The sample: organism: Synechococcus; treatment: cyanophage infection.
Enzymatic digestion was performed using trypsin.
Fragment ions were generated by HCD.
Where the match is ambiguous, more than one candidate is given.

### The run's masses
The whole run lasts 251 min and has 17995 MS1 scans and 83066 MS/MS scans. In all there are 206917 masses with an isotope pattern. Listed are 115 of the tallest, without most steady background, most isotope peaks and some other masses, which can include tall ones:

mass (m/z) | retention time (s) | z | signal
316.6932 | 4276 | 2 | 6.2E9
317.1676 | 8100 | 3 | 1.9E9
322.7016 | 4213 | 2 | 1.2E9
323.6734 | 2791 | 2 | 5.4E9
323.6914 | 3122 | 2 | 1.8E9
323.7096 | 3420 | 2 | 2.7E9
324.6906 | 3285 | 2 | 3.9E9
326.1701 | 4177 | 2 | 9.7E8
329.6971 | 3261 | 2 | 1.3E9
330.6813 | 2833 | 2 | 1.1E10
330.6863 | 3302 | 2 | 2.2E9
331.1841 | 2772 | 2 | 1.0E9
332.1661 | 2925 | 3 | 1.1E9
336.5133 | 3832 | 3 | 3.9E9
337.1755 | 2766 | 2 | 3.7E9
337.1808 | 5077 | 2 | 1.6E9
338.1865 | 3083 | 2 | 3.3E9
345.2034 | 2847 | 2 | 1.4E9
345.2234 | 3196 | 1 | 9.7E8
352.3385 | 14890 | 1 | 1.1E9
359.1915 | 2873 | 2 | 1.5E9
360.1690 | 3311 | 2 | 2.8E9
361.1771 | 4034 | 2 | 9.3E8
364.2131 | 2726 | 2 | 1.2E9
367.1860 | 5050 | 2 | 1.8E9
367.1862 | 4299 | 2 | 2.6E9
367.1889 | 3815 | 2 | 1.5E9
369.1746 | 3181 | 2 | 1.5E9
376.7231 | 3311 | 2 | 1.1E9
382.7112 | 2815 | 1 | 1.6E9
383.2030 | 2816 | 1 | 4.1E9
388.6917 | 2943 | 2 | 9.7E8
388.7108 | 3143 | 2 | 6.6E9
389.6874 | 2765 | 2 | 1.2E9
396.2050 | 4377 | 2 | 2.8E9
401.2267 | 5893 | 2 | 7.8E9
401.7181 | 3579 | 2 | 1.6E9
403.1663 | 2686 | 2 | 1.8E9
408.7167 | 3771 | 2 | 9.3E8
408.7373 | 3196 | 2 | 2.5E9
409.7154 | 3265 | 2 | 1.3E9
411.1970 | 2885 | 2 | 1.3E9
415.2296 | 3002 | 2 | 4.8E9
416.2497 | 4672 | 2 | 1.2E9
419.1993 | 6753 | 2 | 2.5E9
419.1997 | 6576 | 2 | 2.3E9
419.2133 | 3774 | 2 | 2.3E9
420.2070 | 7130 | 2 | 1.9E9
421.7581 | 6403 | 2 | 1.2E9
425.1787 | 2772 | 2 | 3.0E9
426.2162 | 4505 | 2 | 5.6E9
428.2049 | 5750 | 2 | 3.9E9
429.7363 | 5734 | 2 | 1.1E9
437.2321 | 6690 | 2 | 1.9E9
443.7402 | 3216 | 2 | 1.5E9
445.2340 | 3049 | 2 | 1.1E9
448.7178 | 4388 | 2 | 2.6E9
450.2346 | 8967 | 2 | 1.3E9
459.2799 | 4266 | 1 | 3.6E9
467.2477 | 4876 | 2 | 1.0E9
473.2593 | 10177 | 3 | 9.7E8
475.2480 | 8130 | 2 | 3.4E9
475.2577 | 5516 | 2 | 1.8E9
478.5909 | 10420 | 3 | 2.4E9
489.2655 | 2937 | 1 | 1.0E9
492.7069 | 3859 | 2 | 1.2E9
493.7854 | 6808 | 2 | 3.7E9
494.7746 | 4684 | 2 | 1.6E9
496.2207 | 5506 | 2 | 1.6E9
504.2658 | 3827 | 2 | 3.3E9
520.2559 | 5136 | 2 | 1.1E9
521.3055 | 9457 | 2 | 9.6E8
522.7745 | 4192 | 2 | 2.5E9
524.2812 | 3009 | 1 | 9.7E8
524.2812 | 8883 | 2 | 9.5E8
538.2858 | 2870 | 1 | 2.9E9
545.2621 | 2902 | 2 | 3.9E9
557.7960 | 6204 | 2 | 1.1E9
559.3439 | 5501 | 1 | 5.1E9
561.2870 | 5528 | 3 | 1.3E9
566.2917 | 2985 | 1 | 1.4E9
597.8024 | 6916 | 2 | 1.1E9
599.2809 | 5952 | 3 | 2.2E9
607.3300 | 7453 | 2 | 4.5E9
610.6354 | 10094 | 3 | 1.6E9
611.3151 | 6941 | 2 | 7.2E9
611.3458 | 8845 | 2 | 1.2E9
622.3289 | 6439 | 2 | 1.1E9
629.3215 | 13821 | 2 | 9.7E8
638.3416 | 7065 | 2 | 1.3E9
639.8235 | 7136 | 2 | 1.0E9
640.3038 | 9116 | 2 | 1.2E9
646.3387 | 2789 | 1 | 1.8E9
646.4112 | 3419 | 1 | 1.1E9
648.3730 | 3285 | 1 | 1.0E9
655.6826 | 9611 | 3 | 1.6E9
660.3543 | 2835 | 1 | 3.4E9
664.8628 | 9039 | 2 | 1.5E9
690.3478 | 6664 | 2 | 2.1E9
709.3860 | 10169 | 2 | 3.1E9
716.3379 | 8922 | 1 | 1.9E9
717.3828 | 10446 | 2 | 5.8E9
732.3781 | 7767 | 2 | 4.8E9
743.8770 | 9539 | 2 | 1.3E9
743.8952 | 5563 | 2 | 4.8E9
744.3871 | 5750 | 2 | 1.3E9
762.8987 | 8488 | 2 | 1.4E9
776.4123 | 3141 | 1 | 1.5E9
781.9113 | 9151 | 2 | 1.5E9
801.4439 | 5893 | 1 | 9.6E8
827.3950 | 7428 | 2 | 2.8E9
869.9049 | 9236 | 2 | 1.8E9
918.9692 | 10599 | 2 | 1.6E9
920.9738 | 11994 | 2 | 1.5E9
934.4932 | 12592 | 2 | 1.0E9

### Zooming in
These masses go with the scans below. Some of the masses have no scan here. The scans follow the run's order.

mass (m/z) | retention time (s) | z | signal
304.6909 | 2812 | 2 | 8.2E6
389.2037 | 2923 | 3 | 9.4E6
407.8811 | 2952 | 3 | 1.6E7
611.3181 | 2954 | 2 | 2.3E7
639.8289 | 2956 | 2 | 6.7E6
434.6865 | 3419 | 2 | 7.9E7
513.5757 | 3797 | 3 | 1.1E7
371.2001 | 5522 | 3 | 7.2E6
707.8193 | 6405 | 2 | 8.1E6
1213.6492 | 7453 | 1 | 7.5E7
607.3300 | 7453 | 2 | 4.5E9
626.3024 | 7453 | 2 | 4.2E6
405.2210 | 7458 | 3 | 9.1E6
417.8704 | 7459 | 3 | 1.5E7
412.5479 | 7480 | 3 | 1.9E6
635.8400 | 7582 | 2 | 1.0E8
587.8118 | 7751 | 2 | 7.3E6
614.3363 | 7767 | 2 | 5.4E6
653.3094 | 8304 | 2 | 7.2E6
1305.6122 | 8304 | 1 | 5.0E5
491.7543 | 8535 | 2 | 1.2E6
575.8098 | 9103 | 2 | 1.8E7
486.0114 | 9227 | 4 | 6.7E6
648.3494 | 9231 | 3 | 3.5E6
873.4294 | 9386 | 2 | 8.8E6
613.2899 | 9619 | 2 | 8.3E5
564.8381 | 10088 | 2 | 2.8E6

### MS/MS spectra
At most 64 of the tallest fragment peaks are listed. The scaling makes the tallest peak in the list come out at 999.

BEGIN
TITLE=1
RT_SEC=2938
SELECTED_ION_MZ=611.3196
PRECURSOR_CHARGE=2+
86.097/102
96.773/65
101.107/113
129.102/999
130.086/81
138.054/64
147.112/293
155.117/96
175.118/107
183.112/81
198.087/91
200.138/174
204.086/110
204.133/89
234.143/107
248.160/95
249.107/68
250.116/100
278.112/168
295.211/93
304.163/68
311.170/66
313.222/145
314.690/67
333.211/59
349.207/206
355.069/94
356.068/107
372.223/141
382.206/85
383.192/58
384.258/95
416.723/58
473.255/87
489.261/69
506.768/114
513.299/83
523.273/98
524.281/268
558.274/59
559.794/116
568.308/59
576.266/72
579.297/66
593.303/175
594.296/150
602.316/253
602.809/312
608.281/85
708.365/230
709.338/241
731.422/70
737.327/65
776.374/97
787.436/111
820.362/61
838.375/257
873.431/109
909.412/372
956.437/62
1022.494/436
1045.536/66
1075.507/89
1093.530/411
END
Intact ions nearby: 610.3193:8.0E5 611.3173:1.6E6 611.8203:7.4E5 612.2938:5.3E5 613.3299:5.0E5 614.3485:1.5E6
Likeliest peptide: KALAETSGDTTK
Match probability: 0.99
Could also be: none close
Marked peaks: 147.112: y1, 248.160: y2, 349.207: y3, 608.281: y6, 709.338: y7, 838.375: y8, 909.412: y9, 1022.494: y10, 1093.530: y11, 200.138: b2, 313.222: b3, 384.258: b4, 513.299: b5, 873.431: b9, 129.102: y1-18, 130.086: y1-17, 820.362: y8-18, 183.112: b2-17, 295.211: b3-18, 101.107: a1, 602.316: parent-18^2, 602.809: parent-17^2, 86.097: L/I immonium

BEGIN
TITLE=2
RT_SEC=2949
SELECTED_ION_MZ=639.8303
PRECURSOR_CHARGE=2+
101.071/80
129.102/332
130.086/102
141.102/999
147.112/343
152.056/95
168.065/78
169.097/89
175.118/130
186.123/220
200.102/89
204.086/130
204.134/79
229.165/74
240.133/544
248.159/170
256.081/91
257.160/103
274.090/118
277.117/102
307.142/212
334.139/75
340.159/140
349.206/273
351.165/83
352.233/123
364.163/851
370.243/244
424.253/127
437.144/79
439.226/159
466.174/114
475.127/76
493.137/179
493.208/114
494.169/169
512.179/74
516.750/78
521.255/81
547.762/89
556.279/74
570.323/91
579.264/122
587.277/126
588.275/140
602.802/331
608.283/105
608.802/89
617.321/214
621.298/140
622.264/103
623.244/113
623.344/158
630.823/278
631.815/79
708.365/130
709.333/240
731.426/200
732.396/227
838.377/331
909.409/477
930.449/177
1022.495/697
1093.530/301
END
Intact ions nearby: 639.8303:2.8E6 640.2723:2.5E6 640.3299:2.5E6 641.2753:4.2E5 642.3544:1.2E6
Compared with scan 1, this peptide measures about 57.02 Da heavier. Recurring here: scan 1's y2, y3, y6, y7, y8, y9, y10 and y11. Shifted by that mass: that scan's b2 to 257.160, b3 to 370.243, b5 to 570.323, b9 to 930.449.
Likeliest peptide: (cam)-KALAETSGDTTK
Match probability: 0.70
Could also be: K(cam)ALAETSGDTTK (prob. 0.20)
Same sequence; the site is what is uncertain.
Marked peaks (first sequence): 147.112: y1, 248.159: y2, 349.206: y3, 521.255: y5, 608.283: y6, 709.333: y7, 838.377: y8, 909.409: y9, 1022.495: y10, 1093.530: y11, 186.123: b1, 257.160: b2, 370.243: b3, 570.323: b5, 930.449: b9, 129.102: y1-18, 130.086: y1-17, 240.133: b2-17, 352.233: b3-18, 424.253: b4-17, 229.165: a2, 630.823: parent-18^2

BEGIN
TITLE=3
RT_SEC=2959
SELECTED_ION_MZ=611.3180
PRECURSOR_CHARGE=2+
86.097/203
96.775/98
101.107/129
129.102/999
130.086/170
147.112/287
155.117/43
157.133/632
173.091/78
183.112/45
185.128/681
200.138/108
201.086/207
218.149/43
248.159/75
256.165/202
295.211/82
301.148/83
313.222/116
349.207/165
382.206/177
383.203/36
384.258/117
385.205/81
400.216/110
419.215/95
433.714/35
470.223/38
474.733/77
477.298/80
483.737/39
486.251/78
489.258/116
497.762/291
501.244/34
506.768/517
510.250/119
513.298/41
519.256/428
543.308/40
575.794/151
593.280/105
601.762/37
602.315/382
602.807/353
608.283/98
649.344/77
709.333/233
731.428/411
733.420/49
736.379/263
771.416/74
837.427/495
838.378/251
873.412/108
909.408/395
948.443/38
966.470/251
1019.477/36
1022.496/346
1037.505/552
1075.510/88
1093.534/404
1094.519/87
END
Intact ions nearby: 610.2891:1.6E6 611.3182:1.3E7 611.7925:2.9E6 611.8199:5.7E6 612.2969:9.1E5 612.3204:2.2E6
The same neutral mass and time as scan 1, whose y2, y3, y6, y7, y8, y9, y10 and y11 are here too. So this is probably the same peptide, though this scan can't settle it alone.
Likeliest peptide: unknown

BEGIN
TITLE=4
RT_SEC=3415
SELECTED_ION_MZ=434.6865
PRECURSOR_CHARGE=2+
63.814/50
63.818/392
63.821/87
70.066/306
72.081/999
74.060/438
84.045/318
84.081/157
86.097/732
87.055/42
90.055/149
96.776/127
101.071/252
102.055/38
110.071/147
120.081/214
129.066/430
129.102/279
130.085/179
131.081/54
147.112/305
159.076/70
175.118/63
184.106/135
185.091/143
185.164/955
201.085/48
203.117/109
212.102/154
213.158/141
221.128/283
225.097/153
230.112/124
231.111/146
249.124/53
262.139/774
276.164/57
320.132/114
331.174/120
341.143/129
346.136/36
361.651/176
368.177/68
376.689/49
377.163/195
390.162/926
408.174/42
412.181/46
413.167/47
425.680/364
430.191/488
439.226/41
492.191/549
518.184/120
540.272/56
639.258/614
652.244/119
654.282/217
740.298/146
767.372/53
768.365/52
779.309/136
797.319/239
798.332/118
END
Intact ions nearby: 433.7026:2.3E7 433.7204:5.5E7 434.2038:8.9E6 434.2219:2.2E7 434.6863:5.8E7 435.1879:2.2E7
Likeliest peptide: AGTFDDDK
Match probability: 0.99
Could also be: none close
Marked peaks: 147.112: y1, 262.139: y2, 377.163: y3, 492.191: y4, 639.258: y5, 320.132: y5^2, 740.298: y6, 797.319: y7, 129.066: b2, 230.112: b3, 129.102: y1-18, 130.085: y1-17, 361.651: y6-18^2, 779.309: y7-18, 390.162: y7-18^2, 212.102: b3-18, 101.071: a2, 425.680: parent-18^2, 131.081: internal GT-28, 159.076: internal GT, 221.128: internal TF-28, 231.111: internal TF-18, 249.124: internal TF, 74.060: T immonium, 84.081: K-17 immonium, 120.081: F immonium

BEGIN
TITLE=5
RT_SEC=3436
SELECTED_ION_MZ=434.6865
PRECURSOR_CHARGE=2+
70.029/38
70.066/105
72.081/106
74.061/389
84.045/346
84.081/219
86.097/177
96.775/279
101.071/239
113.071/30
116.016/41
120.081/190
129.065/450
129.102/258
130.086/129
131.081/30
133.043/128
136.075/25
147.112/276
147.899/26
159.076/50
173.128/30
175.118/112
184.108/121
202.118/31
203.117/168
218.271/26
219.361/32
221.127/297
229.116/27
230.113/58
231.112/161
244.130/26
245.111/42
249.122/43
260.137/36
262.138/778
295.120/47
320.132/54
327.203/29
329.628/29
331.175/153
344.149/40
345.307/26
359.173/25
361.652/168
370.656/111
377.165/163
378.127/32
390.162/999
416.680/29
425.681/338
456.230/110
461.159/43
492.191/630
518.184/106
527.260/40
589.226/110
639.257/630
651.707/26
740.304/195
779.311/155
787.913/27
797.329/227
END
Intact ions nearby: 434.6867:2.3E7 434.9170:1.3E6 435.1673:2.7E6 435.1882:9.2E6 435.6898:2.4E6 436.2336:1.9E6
The same precursor as scan 4 and at about the same time. Recurring here: that scan's y1, y2, y3, y4, y5, y5^2, y6 and y7.
Likeliest peptide: AGTFDDDK
Match probability: 0.99
Could also be: none close
Marked peaks: 147.112: y1, 262.138: y2, 377.165: y3, 492.191: y4, 639.257: y5, 320.132: y5^2, 740.304: y6, 370.656: y6^2, 797.329: y7, 129.065: b2, 230.113: b3, 129.102: y1-18, 130.086: y1-17, 244.130: y2-18, 245.111: y2-17, 361.652: y6-18^2, 779.311: y7-18, 390.162: y7-18^2, 359.173: b4-18, 589.226: b6-18, 101.071: a2, 202.118: a3, 425.681: parent-18^2, 131.081: internal GT-28, 159.076: internal GT, 221.127: internal TF-28, 231.112: internal TF-18, 249.122: internal TF, 378.127: internal FDD, 74.061: T immonium, 84.081: K-17 immonium, 120.081: F immonium

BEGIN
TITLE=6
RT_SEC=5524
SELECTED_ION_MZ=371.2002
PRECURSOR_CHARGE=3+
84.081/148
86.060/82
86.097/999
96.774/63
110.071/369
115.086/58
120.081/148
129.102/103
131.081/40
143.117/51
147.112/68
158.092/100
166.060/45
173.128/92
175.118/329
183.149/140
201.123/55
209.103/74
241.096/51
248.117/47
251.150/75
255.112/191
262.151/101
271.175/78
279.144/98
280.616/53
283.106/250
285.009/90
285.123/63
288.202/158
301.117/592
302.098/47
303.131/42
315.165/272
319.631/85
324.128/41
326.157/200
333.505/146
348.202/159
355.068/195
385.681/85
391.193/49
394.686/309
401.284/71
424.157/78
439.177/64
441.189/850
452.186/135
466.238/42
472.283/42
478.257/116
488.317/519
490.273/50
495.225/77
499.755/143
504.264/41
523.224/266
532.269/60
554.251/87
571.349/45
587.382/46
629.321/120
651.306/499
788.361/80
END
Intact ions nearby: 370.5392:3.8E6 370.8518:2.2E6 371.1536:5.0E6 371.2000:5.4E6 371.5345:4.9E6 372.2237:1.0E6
Likeliest peptide: LPIHPYESR
Match probability: 0.99
Could also be: none close
Marked peaks: 175.118: y1, 262.151: y2, 391.193: y3, 554.251: y4, 651.306: y5, 326.157: y5^2, 788.361: y6, 394.686: y6^2, 499.755: y8^2, 333.505: y8^3, 158.092: y1-17, 385.681: y6-18^2, 183.149: a2, 348.202: internal PIH, 86.097: L/I immonium, 110.071: H immonium

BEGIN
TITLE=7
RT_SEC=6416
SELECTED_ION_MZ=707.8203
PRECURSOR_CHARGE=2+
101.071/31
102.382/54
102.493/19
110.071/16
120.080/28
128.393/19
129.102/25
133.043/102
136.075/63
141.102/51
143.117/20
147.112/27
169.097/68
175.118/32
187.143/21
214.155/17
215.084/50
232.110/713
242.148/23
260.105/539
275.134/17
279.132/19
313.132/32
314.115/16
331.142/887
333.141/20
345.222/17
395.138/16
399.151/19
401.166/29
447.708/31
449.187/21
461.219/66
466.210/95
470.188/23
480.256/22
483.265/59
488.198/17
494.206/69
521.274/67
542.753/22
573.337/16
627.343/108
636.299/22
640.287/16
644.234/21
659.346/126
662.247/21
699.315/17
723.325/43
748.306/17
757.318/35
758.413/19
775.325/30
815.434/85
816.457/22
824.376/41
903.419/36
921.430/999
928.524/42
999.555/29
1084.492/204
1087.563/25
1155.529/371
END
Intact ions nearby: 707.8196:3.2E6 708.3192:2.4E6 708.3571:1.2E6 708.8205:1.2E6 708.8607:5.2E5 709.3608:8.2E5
Likeliest peptide: C(cam)VAYPTSDC(cam)TIK
Match probability: 0.99
Could also be: none close
Marked peaks: 147.112: y1, 521.274: y4, 636.299: y5, 723.325: y6, 824.376: y7, 921.430: y8, 461.219: y8^2, 1084.492: y9, 542.753: y9^2, 1155.529: y10, 260.105: b2, 331.142: b3, 494.206: b4, 129.102: y1-18, 903.419: y8-18, 313.132: b3-18, 133.043: a1, 232.110: a2, 466.210: a4, 401.166: internal PTSD, 136.075: Y immonium

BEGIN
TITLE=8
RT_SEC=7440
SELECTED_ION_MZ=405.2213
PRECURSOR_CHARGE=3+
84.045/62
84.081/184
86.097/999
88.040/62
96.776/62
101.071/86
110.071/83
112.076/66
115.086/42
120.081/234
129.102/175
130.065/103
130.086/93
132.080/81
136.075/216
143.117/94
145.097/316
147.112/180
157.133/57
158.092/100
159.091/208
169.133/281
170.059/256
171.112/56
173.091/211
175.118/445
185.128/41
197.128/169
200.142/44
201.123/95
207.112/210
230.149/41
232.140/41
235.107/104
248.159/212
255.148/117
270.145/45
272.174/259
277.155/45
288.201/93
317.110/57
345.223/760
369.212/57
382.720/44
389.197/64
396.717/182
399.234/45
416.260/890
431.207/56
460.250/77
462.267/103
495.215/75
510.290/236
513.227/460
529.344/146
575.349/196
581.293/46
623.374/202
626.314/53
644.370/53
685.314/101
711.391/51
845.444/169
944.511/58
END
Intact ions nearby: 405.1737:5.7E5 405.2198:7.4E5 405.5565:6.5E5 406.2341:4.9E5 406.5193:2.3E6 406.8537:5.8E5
Likeliest peptide: TAPVGGSDLAGLR
Match probability: 0.99
Could also be: none close
Marked peaks: 175.118: y1, 288.201: y2, 345.223: y3, 416.260: y4, 529.344: y5, 644.370: y6, 845.444: y9, 944.511: y10, 173.091: b2, 270.145: b3, 369.212: b4, 685.314: b8, 158.092: y1-17, 399.234: y4-17, 145.097: a2, 143.117: internal GL-28, 157.133: internal LA-28, 169.133: internal PV-28, 171.112: internal GL, 185.128: internal LA, 197.128: internal PV, 317.110: internal GGSD, 513.227: internal PVGGSD, 86.097: L/I immonium, 88.040: D immonium

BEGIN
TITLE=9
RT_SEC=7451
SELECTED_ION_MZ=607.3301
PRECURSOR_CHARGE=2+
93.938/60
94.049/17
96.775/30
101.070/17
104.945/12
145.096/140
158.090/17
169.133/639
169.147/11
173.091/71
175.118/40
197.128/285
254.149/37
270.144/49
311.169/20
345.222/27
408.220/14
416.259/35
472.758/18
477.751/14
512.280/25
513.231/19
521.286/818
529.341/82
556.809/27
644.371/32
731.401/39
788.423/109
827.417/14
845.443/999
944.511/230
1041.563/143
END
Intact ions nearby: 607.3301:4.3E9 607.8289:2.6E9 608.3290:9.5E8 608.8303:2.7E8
The same neutral mass as scan 8, at another charge and at about the same time. Recurring here: that scan's b3, y1, y3, y4, y5, y6, y9 and y10.
Likeliest peptide: TAPVGGSDLAGLR
Match probability: 0.99
Could also be: none close
Marked peaks: 175.118: y1, 345.222: y3, 416.259: y4, 529.341: y5, 644.371: y6, 731.401: y7, 788.423: y8, 845.443: y9, 944.511: y10, 472.758: y10^2, 1041.563: y11, 521.286: y11^2, 556.809: y12^2, 173.091: b2, 270.144: b3, 158.090: y1-17, 512.280: y11-18^2, 408.220: b5-18, 145.096: a2, 169.133: internal PV-28, 197.128: internal PV, 254.149: internal PVG, 311.169: internal PVGG, 513.231: internal PVGGSD

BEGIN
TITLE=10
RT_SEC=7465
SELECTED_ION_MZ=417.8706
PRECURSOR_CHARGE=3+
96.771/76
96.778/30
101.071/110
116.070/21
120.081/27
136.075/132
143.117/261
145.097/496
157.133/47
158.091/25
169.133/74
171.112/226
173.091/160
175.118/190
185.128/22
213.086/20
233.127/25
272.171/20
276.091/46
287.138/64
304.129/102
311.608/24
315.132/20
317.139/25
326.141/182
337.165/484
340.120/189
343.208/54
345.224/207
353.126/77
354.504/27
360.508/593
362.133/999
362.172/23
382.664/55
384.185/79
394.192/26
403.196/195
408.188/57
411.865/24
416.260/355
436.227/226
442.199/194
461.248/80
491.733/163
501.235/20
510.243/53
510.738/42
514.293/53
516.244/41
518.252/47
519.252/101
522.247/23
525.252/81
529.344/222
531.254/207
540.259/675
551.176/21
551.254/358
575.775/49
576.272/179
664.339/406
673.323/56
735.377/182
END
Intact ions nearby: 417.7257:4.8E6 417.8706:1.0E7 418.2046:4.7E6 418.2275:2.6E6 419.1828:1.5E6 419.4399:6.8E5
Against scan 9, this peptide measures about 37.94 Da heavier. The peaks in common include scan 9's b2, y1, y3, y4 and y5. Moved by the same mass, divided by the ion's charge: that scan's y10^2 to 491.733, y11^2 to 540.259, y12^2 to 575.775.
Likeliest peptide: TAPVGGSDLAGLR, carrying a calcium ion in place of two protons (+37.947 Da) at an undetermined site
Match probability: 0.90
Could also be: none close
Marked peaks: 175.118: y1, 345.224: y3, 416.260: y4, 529.344: y5, 442.199: y9^2, 491.733: y10^2, 540.259: y11^2, 360.508: y11^3, 575.775: y12^2, 384.185: y12^3, 173.091: b2, 158.091: y1-17, 531.254: y11-18^2, 145.097: a2, 411.865: parent-18^3, 551.176: internal PVGGSD(ca)

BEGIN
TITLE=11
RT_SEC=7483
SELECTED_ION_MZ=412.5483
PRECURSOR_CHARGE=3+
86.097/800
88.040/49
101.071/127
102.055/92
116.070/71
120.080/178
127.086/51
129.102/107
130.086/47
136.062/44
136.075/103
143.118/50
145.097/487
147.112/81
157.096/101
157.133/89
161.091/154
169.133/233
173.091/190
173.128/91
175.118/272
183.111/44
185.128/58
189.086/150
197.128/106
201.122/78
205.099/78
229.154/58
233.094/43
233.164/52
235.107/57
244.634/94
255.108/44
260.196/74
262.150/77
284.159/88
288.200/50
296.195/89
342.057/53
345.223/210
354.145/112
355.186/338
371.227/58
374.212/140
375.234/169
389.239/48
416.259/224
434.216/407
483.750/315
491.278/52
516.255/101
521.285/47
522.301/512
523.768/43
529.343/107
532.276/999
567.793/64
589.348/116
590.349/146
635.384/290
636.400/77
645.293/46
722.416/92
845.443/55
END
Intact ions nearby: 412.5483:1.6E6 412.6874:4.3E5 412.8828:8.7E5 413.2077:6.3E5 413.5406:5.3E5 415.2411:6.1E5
Compared with scan 9, this peptide measures about 21.98 Da heavier. The peaks in common include scan 9's b2, y1, y3, y4 and y5. Shifted by that mass, divided by the ion's charge: that scan's y10^2 to 483.750, y11^2 to 532.276, y12^2 to 567.793.
Likeliest peptide: TAPVGGSDLAGLR and a sodium ion in place of a proton (+21.982 Da), position not fixed by the fragments
Match probability: 0.90
Could also be: none close
Marked peaks: 175.118: y1, 288.200: y2, 345.223: y3, 416.259: y4, 529.343: y5, 434.216: y9^2, 483.750: y10^2, 532.276: y11^2, 355.186: y11^3, 567.793: y12^2, 173.091: b2, 523.768: y11-17^2, 145.097: a2, 129.102: internal VG-28, 157.096: internal VG, 157.133: internal LA-28, 169.133: internal PV-28, 185.128: internal LA, 197.128: internal PV, 86.097: L/I immonium

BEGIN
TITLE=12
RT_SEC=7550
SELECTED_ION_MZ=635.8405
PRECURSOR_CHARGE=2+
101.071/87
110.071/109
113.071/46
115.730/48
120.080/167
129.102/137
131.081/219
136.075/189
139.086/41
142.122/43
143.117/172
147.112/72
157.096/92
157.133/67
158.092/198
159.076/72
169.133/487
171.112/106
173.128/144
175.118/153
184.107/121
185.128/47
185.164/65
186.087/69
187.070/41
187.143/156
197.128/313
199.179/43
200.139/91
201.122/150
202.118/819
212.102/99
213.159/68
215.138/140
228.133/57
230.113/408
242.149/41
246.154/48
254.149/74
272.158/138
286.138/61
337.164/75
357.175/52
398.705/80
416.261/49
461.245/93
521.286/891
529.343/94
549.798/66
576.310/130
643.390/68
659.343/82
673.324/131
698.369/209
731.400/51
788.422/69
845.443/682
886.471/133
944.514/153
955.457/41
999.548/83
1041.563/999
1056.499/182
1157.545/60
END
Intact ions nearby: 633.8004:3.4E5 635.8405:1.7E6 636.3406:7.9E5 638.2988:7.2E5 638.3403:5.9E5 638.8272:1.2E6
Against scan 9, this peptide measures about 57.02 Da heavier. Recurring here: that scan's y4, y5, y7, y8, y9, y10, y11 and y11^2. Moved by the same mass: scan 9's b2 to 230.113.
Likeliest peptide: (cam)-TAPVGGSDLAGLR
Match probability: 0.85
Could also be: another sequence or form (prob. 0.15)
Marked peaks: 175.118: y1, 416.261: y4, 529.343: y5, 731.400: y7, 788.422: y8, 845.443: y9, 944.514: y10, 1041.563: y11, 521.286: y11^2, 159.076: b1, 230.113: b2, 158.092: y1-17, 212.102: b2-18, 131.081: a1, 202.118: a2, 129.102: internal VG-28, 143.117: internal GL-28, 157.096: internal VG, 157.133: internal LA-28, 169.133: internal PV-28, 171.112: internal GL, 185.128: internal LA, 197.128: internal PV, 242.149: internal LAG, 254.149: internal PVG, 357.175: internal DLAG

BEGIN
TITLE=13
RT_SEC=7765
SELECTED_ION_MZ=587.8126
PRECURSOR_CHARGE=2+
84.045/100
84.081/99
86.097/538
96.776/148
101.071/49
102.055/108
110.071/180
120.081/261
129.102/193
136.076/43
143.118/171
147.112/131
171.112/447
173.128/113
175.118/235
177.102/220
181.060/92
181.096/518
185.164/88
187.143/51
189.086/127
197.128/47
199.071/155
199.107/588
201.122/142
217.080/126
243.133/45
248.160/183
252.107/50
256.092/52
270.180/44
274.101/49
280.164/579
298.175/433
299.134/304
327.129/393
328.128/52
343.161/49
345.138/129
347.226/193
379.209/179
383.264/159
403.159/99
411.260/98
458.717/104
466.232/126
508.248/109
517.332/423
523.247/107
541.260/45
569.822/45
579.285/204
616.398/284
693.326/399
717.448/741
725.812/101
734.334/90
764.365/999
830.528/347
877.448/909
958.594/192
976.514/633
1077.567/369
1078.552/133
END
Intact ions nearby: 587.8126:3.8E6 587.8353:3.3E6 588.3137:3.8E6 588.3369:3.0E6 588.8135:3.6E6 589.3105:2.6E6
Likeliest peptide: PTVIANAEGFR
Match probability: 0.99
Could also be: none close
Marked peaks: 175.118: y1, 379.209: y3, 508.248: y4, 579.285: y5, 693.326: y6, 764.365: y7, 877.448: y8, 976.514: y9, 1077.567: y10, 199.107: b2, 298.175: b3, 411.260: b4, 181.096: b2-18, 280.164: b3-18, 171.112: a2, 270.180: a3, 383.264: a4, 173.128: internal TV-28, 201.122: internal TV, 84.045: E-18 immonium, 86.097: L/I immonium, 102.055: E immonium, 120.081: F immonium

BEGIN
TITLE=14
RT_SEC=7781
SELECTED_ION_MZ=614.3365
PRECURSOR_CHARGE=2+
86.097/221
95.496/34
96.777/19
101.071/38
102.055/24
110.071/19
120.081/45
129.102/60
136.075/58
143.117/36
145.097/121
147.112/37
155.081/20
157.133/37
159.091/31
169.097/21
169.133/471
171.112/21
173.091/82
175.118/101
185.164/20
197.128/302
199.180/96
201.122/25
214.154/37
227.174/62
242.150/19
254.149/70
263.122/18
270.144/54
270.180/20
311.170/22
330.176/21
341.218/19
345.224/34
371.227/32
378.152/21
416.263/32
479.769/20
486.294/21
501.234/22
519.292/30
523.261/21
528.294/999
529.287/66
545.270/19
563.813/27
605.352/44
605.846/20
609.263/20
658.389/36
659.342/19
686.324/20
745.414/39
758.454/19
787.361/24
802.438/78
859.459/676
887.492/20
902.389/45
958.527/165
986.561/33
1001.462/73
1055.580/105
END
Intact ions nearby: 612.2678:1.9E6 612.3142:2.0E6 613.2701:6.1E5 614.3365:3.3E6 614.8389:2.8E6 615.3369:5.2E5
Likeliest peptide: unidentified

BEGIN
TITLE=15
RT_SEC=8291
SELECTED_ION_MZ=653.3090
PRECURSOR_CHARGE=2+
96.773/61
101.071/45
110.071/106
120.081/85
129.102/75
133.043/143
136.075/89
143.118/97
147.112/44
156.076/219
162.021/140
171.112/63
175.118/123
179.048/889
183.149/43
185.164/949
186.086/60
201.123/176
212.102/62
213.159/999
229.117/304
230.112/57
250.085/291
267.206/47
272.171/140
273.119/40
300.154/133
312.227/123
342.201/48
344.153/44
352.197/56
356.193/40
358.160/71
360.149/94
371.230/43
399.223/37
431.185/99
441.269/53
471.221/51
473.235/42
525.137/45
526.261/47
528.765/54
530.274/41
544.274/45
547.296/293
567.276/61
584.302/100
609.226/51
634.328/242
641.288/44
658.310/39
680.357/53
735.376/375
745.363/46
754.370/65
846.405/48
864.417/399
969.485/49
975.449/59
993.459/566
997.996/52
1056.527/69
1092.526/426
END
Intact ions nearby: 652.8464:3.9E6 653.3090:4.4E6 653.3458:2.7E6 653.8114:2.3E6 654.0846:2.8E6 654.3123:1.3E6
Likeliest peptide: LDAVNALSSNAAC(cam)
Match probability: 0.99
Could also be: none close
Marked peaks: 179.048: y1, 250.085: y2, 609.226: y6, 229.117: b2, 300.154: b3, 399.223: b4, 584.302: b6, 1056.527: b11, 567.276: b6-17, 680.357: b7-17, 201.123: a2, 371.230: a4, 273.119: internal SNA, 344.153: internal SNAA, 356.193: internal AVNA, 360.149: internal SSNA, 133.043: C(cam) immonium

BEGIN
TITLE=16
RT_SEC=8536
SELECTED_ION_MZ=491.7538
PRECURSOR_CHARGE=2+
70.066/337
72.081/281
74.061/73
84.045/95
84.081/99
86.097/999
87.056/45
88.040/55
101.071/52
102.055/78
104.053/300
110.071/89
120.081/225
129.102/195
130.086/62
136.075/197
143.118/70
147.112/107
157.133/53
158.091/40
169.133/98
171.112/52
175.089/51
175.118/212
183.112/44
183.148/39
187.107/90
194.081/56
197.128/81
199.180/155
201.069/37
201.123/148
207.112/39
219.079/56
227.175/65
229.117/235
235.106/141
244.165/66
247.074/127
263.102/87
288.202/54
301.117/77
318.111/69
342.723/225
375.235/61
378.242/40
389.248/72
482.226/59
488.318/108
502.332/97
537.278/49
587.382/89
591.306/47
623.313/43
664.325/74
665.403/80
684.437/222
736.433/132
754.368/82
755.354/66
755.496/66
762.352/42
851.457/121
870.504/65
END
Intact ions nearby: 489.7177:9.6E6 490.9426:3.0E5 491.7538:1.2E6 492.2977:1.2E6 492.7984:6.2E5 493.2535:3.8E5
Likeliest peptide: MDAYLTIR
Match probability: 0.99
Could also be: none close
Marked peaks: 175.118: y1, 288.202: y2, 389.248: y3, 502.332: y4, 665.403: y5, 736.433: y6, 851.457: y7, 247.074: b2, 318.111: b3, 158.091: y1-17, 219.079: a2, 74.061: T immonium, 86.097: L/I immonium, 88.040: D immonium, 104.053: M immonium, 136.075: Y immonium

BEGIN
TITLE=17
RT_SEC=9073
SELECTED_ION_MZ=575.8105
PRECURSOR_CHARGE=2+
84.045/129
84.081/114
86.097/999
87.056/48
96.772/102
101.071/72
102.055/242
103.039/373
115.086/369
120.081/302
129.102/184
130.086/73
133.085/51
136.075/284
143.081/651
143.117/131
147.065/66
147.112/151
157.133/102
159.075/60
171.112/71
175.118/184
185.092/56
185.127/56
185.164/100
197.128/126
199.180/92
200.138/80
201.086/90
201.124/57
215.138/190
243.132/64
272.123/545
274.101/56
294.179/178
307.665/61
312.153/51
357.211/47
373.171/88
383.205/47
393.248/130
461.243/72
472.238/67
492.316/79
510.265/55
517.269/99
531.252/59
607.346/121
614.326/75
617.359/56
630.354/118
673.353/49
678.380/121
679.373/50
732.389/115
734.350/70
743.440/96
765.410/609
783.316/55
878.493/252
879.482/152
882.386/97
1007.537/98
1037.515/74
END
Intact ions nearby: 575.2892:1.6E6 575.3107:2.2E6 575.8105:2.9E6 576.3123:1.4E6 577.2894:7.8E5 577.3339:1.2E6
Likeliest peptide: AAEISADVVFK as its M+1 isotope
Match probability: 0.99
Could also be: none close
Marked peaks: 147.112: y1, 294.179: y2, 393.248: y3, 492.316: y4, 607.346: y5, 678.380: y6, 765.410: y7, 383.205: y7^2, 878.493: y8, 1007.537: y9, 143.081: b2, 272.123: b3, 472.238: b5, 129.102: y1-18, 130.086: y1-17, 115.086: a2, 159.075: internal SA, 201.086: internal AE, 201.124: internal IS, 215.138: internal EI-28, 243.132: internal EI, 274.101: internal SAD, 373.171: internal SADV, 84.045: E-18 immonium, 84.081: K-17 immonium, 86.097: L/I immonium, 102.055: E immonium, 120.081: F immonium

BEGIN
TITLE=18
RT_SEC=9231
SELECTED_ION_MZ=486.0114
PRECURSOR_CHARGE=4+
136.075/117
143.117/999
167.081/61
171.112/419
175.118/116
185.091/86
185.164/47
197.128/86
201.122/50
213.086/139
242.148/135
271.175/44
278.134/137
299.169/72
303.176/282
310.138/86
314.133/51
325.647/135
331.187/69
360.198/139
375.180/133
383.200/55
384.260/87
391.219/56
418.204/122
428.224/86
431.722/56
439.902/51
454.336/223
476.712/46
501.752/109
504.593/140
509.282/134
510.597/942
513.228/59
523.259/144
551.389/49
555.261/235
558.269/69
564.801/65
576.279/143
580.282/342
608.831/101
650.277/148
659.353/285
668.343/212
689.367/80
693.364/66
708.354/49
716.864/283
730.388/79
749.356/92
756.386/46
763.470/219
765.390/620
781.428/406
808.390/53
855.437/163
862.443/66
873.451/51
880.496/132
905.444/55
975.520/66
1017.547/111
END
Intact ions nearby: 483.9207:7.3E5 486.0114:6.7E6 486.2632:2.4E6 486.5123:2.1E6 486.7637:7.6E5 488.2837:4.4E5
Likeliest peptide: GLAGLPDTAQHVLIHDGAR
Match probability: 0.99
Could also be: none close
Marked peaks: 175.118: y1, 303.176: y3, 418.204: y4, 555.261: y5, 278.134: y5^2, 668.343: y6, 781.428: y7, 391.219: y7^2, 880.496: y8, 1017.547: y9, 509.282: y9^2, 608.831: y11^2, 659.353: y12^2, 439.902: y12^3, 716.864: y13^2, 765.390: y14^2, 510.597: y14^3, 171.112: b2, 242.148: b3, 299.169: b4, 564.801: y10-17^2, 708.354: y13-17^2, 756.386: y14-18^2, 143.117: a2, 271.175: a4, 185.091: internal PD-28, 213.086: internal PD, 314.133: internal PDT, 513.228: internal PDTAQ

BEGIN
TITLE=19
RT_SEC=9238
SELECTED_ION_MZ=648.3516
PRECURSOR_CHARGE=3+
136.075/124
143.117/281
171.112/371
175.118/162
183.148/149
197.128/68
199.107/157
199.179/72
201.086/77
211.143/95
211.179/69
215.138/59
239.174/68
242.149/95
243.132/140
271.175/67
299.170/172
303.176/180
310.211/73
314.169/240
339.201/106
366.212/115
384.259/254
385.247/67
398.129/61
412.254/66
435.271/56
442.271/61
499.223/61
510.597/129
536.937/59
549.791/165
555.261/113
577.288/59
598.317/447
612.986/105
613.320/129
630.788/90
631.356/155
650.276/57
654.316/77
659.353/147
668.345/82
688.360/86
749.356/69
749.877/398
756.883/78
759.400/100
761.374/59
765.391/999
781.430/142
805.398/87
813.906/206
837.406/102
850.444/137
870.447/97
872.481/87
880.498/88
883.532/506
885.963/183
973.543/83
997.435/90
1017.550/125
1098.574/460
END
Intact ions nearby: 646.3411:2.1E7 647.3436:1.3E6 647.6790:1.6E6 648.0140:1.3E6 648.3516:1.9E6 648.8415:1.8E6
Likeliest peptide: GLAGLPDTAQHVLIHDGAR as its M+2 isotope
Match probability: 0.99
Could also be: none close
Marked peaks: 175.118: y1, 303.176: y3, 555.261: y5, 668.345: y6, 781.430: y7, 880.498: y8, 1017.550: y9, 659.353: y12^2, 765.391: y14^2, 850.444: y16^2, 885.963: y17^2, 171.112: b2, 242.149: b3, 299.170: b4, 412.254: b5, 756.883: y14-17^2, 143.117: a2, 271.175: a4, 384.259: a5, 339.201: internal AGLP

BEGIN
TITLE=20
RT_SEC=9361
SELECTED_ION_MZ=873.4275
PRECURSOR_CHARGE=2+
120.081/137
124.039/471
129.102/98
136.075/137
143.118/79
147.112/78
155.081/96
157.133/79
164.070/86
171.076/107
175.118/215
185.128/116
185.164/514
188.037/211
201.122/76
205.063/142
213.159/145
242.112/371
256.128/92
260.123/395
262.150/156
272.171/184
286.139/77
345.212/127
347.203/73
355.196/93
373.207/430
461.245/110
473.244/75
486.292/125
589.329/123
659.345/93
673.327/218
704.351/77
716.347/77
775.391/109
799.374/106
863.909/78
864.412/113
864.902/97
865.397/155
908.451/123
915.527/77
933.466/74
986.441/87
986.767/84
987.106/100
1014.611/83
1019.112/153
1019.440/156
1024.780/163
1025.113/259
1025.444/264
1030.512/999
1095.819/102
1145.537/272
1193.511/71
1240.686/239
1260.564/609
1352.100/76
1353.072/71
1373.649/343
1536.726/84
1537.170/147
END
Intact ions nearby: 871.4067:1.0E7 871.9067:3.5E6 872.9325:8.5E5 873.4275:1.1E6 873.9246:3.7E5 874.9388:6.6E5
Likeliest peptide: STALLDDPSAADLEATR
Match probability: 0.99
Could also be: none close
Marked peaks: 175.118: y1, 347.203: y3, 589.329: y5, 704.351: y6, 775.391: y7, 933.466: y9, 1030.512: y10, 1145.537: y11, 1260.564: y12, 1373.649: y13, 260.123: b3, 373.207: b4, 486.292: b5, 716.347: b7, 171.076: b2-18, 242.112: b3-18, 355.196: b4-18, 345.212: a4, 157.133: internal AL-28, 185.128: internal AL, 256.128: internal PSA

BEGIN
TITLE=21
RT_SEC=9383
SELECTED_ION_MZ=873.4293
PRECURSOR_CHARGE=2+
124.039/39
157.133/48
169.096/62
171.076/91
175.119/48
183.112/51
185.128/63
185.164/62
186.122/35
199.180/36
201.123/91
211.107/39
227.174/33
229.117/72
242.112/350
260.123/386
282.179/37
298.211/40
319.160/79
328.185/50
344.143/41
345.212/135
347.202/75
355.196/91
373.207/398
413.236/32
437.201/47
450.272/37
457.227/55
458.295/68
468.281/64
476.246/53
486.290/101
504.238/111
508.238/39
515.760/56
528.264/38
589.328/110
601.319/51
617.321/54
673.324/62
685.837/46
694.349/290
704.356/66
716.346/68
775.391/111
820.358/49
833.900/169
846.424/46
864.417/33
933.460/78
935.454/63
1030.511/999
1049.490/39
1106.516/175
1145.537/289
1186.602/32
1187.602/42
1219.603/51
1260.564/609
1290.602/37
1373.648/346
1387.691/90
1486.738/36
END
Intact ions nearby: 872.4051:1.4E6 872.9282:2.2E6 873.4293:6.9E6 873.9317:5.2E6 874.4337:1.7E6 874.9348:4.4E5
Same precursor as scan 20 and at about the same time. Shared peaks include scan 20's y5, y6, y7, y9, y10, y11, y12 and y13.
Likeliest peptide: STALLDDPSAADLEATR
Match probability: 0.99
Could also be: none close
Marked peaks: 175.119: y1, 347.202: y3, 476.246: y4, 589.328: y5, 704.356: y6, 775.391: y7, 846.424: y8, 933.460: y9, 1030.511: y10, 515.760: y10^2, 1145.537: y11, 1260.564: y12, 1373.648: y13, 1486.738: y14, 260.123: b3, 373.207: b4, 486.290: b5, 601.319: b6, 716.346: b7, 171.076: b2-18, 242.112: b3-18, 355.196: b4-18, 468.281: b5-18, 345.212: a4, 458.295: a5, 864.417: parent-18^2, 157.133: internal AL-28, 185.128: internal AL, 199.180: internal LL-28, 201.123: internal LD-28, 227.174: internal LL, 229.117: internal LD, 298.211: internal ALL, 344.143: internal LDD, 413.236: internal ALLD, 457.227: internal LLDD

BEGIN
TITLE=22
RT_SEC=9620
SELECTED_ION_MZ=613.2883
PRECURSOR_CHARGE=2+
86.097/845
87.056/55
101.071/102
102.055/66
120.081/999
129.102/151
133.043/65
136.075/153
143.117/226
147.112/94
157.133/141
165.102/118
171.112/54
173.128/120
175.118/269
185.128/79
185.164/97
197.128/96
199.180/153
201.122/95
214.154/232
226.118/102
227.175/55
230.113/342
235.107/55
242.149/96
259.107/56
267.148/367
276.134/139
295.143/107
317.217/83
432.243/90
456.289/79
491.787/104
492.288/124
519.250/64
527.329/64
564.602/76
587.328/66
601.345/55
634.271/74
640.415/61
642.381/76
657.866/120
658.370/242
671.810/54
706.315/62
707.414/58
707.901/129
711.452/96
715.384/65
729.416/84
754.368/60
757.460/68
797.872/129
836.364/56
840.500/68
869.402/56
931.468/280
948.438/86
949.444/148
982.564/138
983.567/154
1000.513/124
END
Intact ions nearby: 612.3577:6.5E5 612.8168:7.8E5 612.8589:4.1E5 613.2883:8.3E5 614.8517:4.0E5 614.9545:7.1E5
Likeliest peptide: no reliable match

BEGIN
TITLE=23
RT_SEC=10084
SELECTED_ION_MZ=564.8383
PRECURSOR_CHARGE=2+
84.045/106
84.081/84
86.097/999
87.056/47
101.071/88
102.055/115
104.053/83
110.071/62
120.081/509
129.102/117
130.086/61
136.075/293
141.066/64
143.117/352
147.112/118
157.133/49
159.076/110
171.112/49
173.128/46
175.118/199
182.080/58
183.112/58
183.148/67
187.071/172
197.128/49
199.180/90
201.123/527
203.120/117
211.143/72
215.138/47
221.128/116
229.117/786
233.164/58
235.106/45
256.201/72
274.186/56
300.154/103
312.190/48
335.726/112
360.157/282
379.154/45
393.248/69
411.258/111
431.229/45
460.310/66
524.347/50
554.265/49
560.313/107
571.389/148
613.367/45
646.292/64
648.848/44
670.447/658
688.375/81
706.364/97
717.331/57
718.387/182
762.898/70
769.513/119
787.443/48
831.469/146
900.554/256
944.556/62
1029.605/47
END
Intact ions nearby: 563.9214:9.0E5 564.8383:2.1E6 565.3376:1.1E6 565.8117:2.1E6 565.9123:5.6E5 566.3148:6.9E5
Likeliest peptide: VEMVPITVIK
Match probability: 0.99
Could also be: none close
Marked peaks: 147.112: y1, 460.310: y4, 670.447: y6, 335.726: y6^2, 769.513: y7, 900.554: y8, 1029.605: y9, 229.117: b2, 360.157: b3, 129.102: y1-18, 130.086: y1-17, 201.123: a2, 183.148: internal PI-28, 197.128: internal VP, 211.143: internal PI, 215.138: internal IT, 312.190: internal PIT, 411.258: internal VPIT, 84.045: E-18 immonium, 84.081: K-17 immonium, 86.097: L/I immonium, 102.055: E immonium, 104.053: M immonium

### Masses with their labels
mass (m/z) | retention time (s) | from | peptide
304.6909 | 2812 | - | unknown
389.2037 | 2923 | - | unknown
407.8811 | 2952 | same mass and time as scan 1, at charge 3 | KALAETSGDTTK
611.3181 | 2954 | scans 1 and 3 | KALAETSGDTTK
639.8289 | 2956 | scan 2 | (cam)-KALAETSGDTTK (site uncertain)
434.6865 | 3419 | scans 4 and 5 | AGTFDDDK
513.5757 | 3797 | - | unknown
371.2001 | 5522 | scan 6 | LPIHPYESR
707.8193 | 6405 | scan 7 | C(cam)VAYPTSDC(cam)TIK
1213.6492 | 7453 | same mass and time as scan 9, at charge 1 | TAPVGGSDLAGLR
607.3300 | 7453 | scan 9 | TAPVGGSDLAGLR
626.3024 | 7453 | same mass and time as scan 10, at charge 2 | TAPVGGSDLAGLR + a calcium ion in place of two protons (+37.947 Da) (site open)
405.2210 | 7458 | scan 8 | TAPVGGSDLAGLR
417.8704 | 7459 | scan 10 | TAPVGGSDLAGLR with a calcium ion in place of two protons (+37.947 Da) (unlocalised)
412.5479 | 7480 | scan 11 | TAPVGGSDLAGLR and a sodium ion in place of a proton (+21.982 Da), position not fixed by the fragments
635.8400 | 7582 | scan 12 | (cam)-TAPVGGSDLAGLR
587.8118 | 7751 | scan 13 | PTVIANAEGFR
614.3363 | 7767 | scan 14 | unknown
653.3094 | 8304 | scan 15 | LDAVNALSSNAAC(cam)
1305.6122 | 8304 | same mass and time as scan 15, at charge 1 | LDAVNALSSNAAC(cam)
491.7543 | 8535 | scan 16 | MDAYLTIR
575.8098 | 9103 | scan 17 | AAEISADVVFK as its M+1 isotope
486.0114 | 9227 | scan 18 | GLAGLPDTAQHVLIHDGAR
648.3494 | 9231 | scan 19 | GLAGLPDTAQHVLIHDGAR as its M+2 isotope
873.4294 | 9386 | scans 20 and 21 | STALLDDPSAADLEATR
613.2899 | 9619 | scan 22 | unknown
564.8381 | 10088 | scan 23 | VEMVPITVIK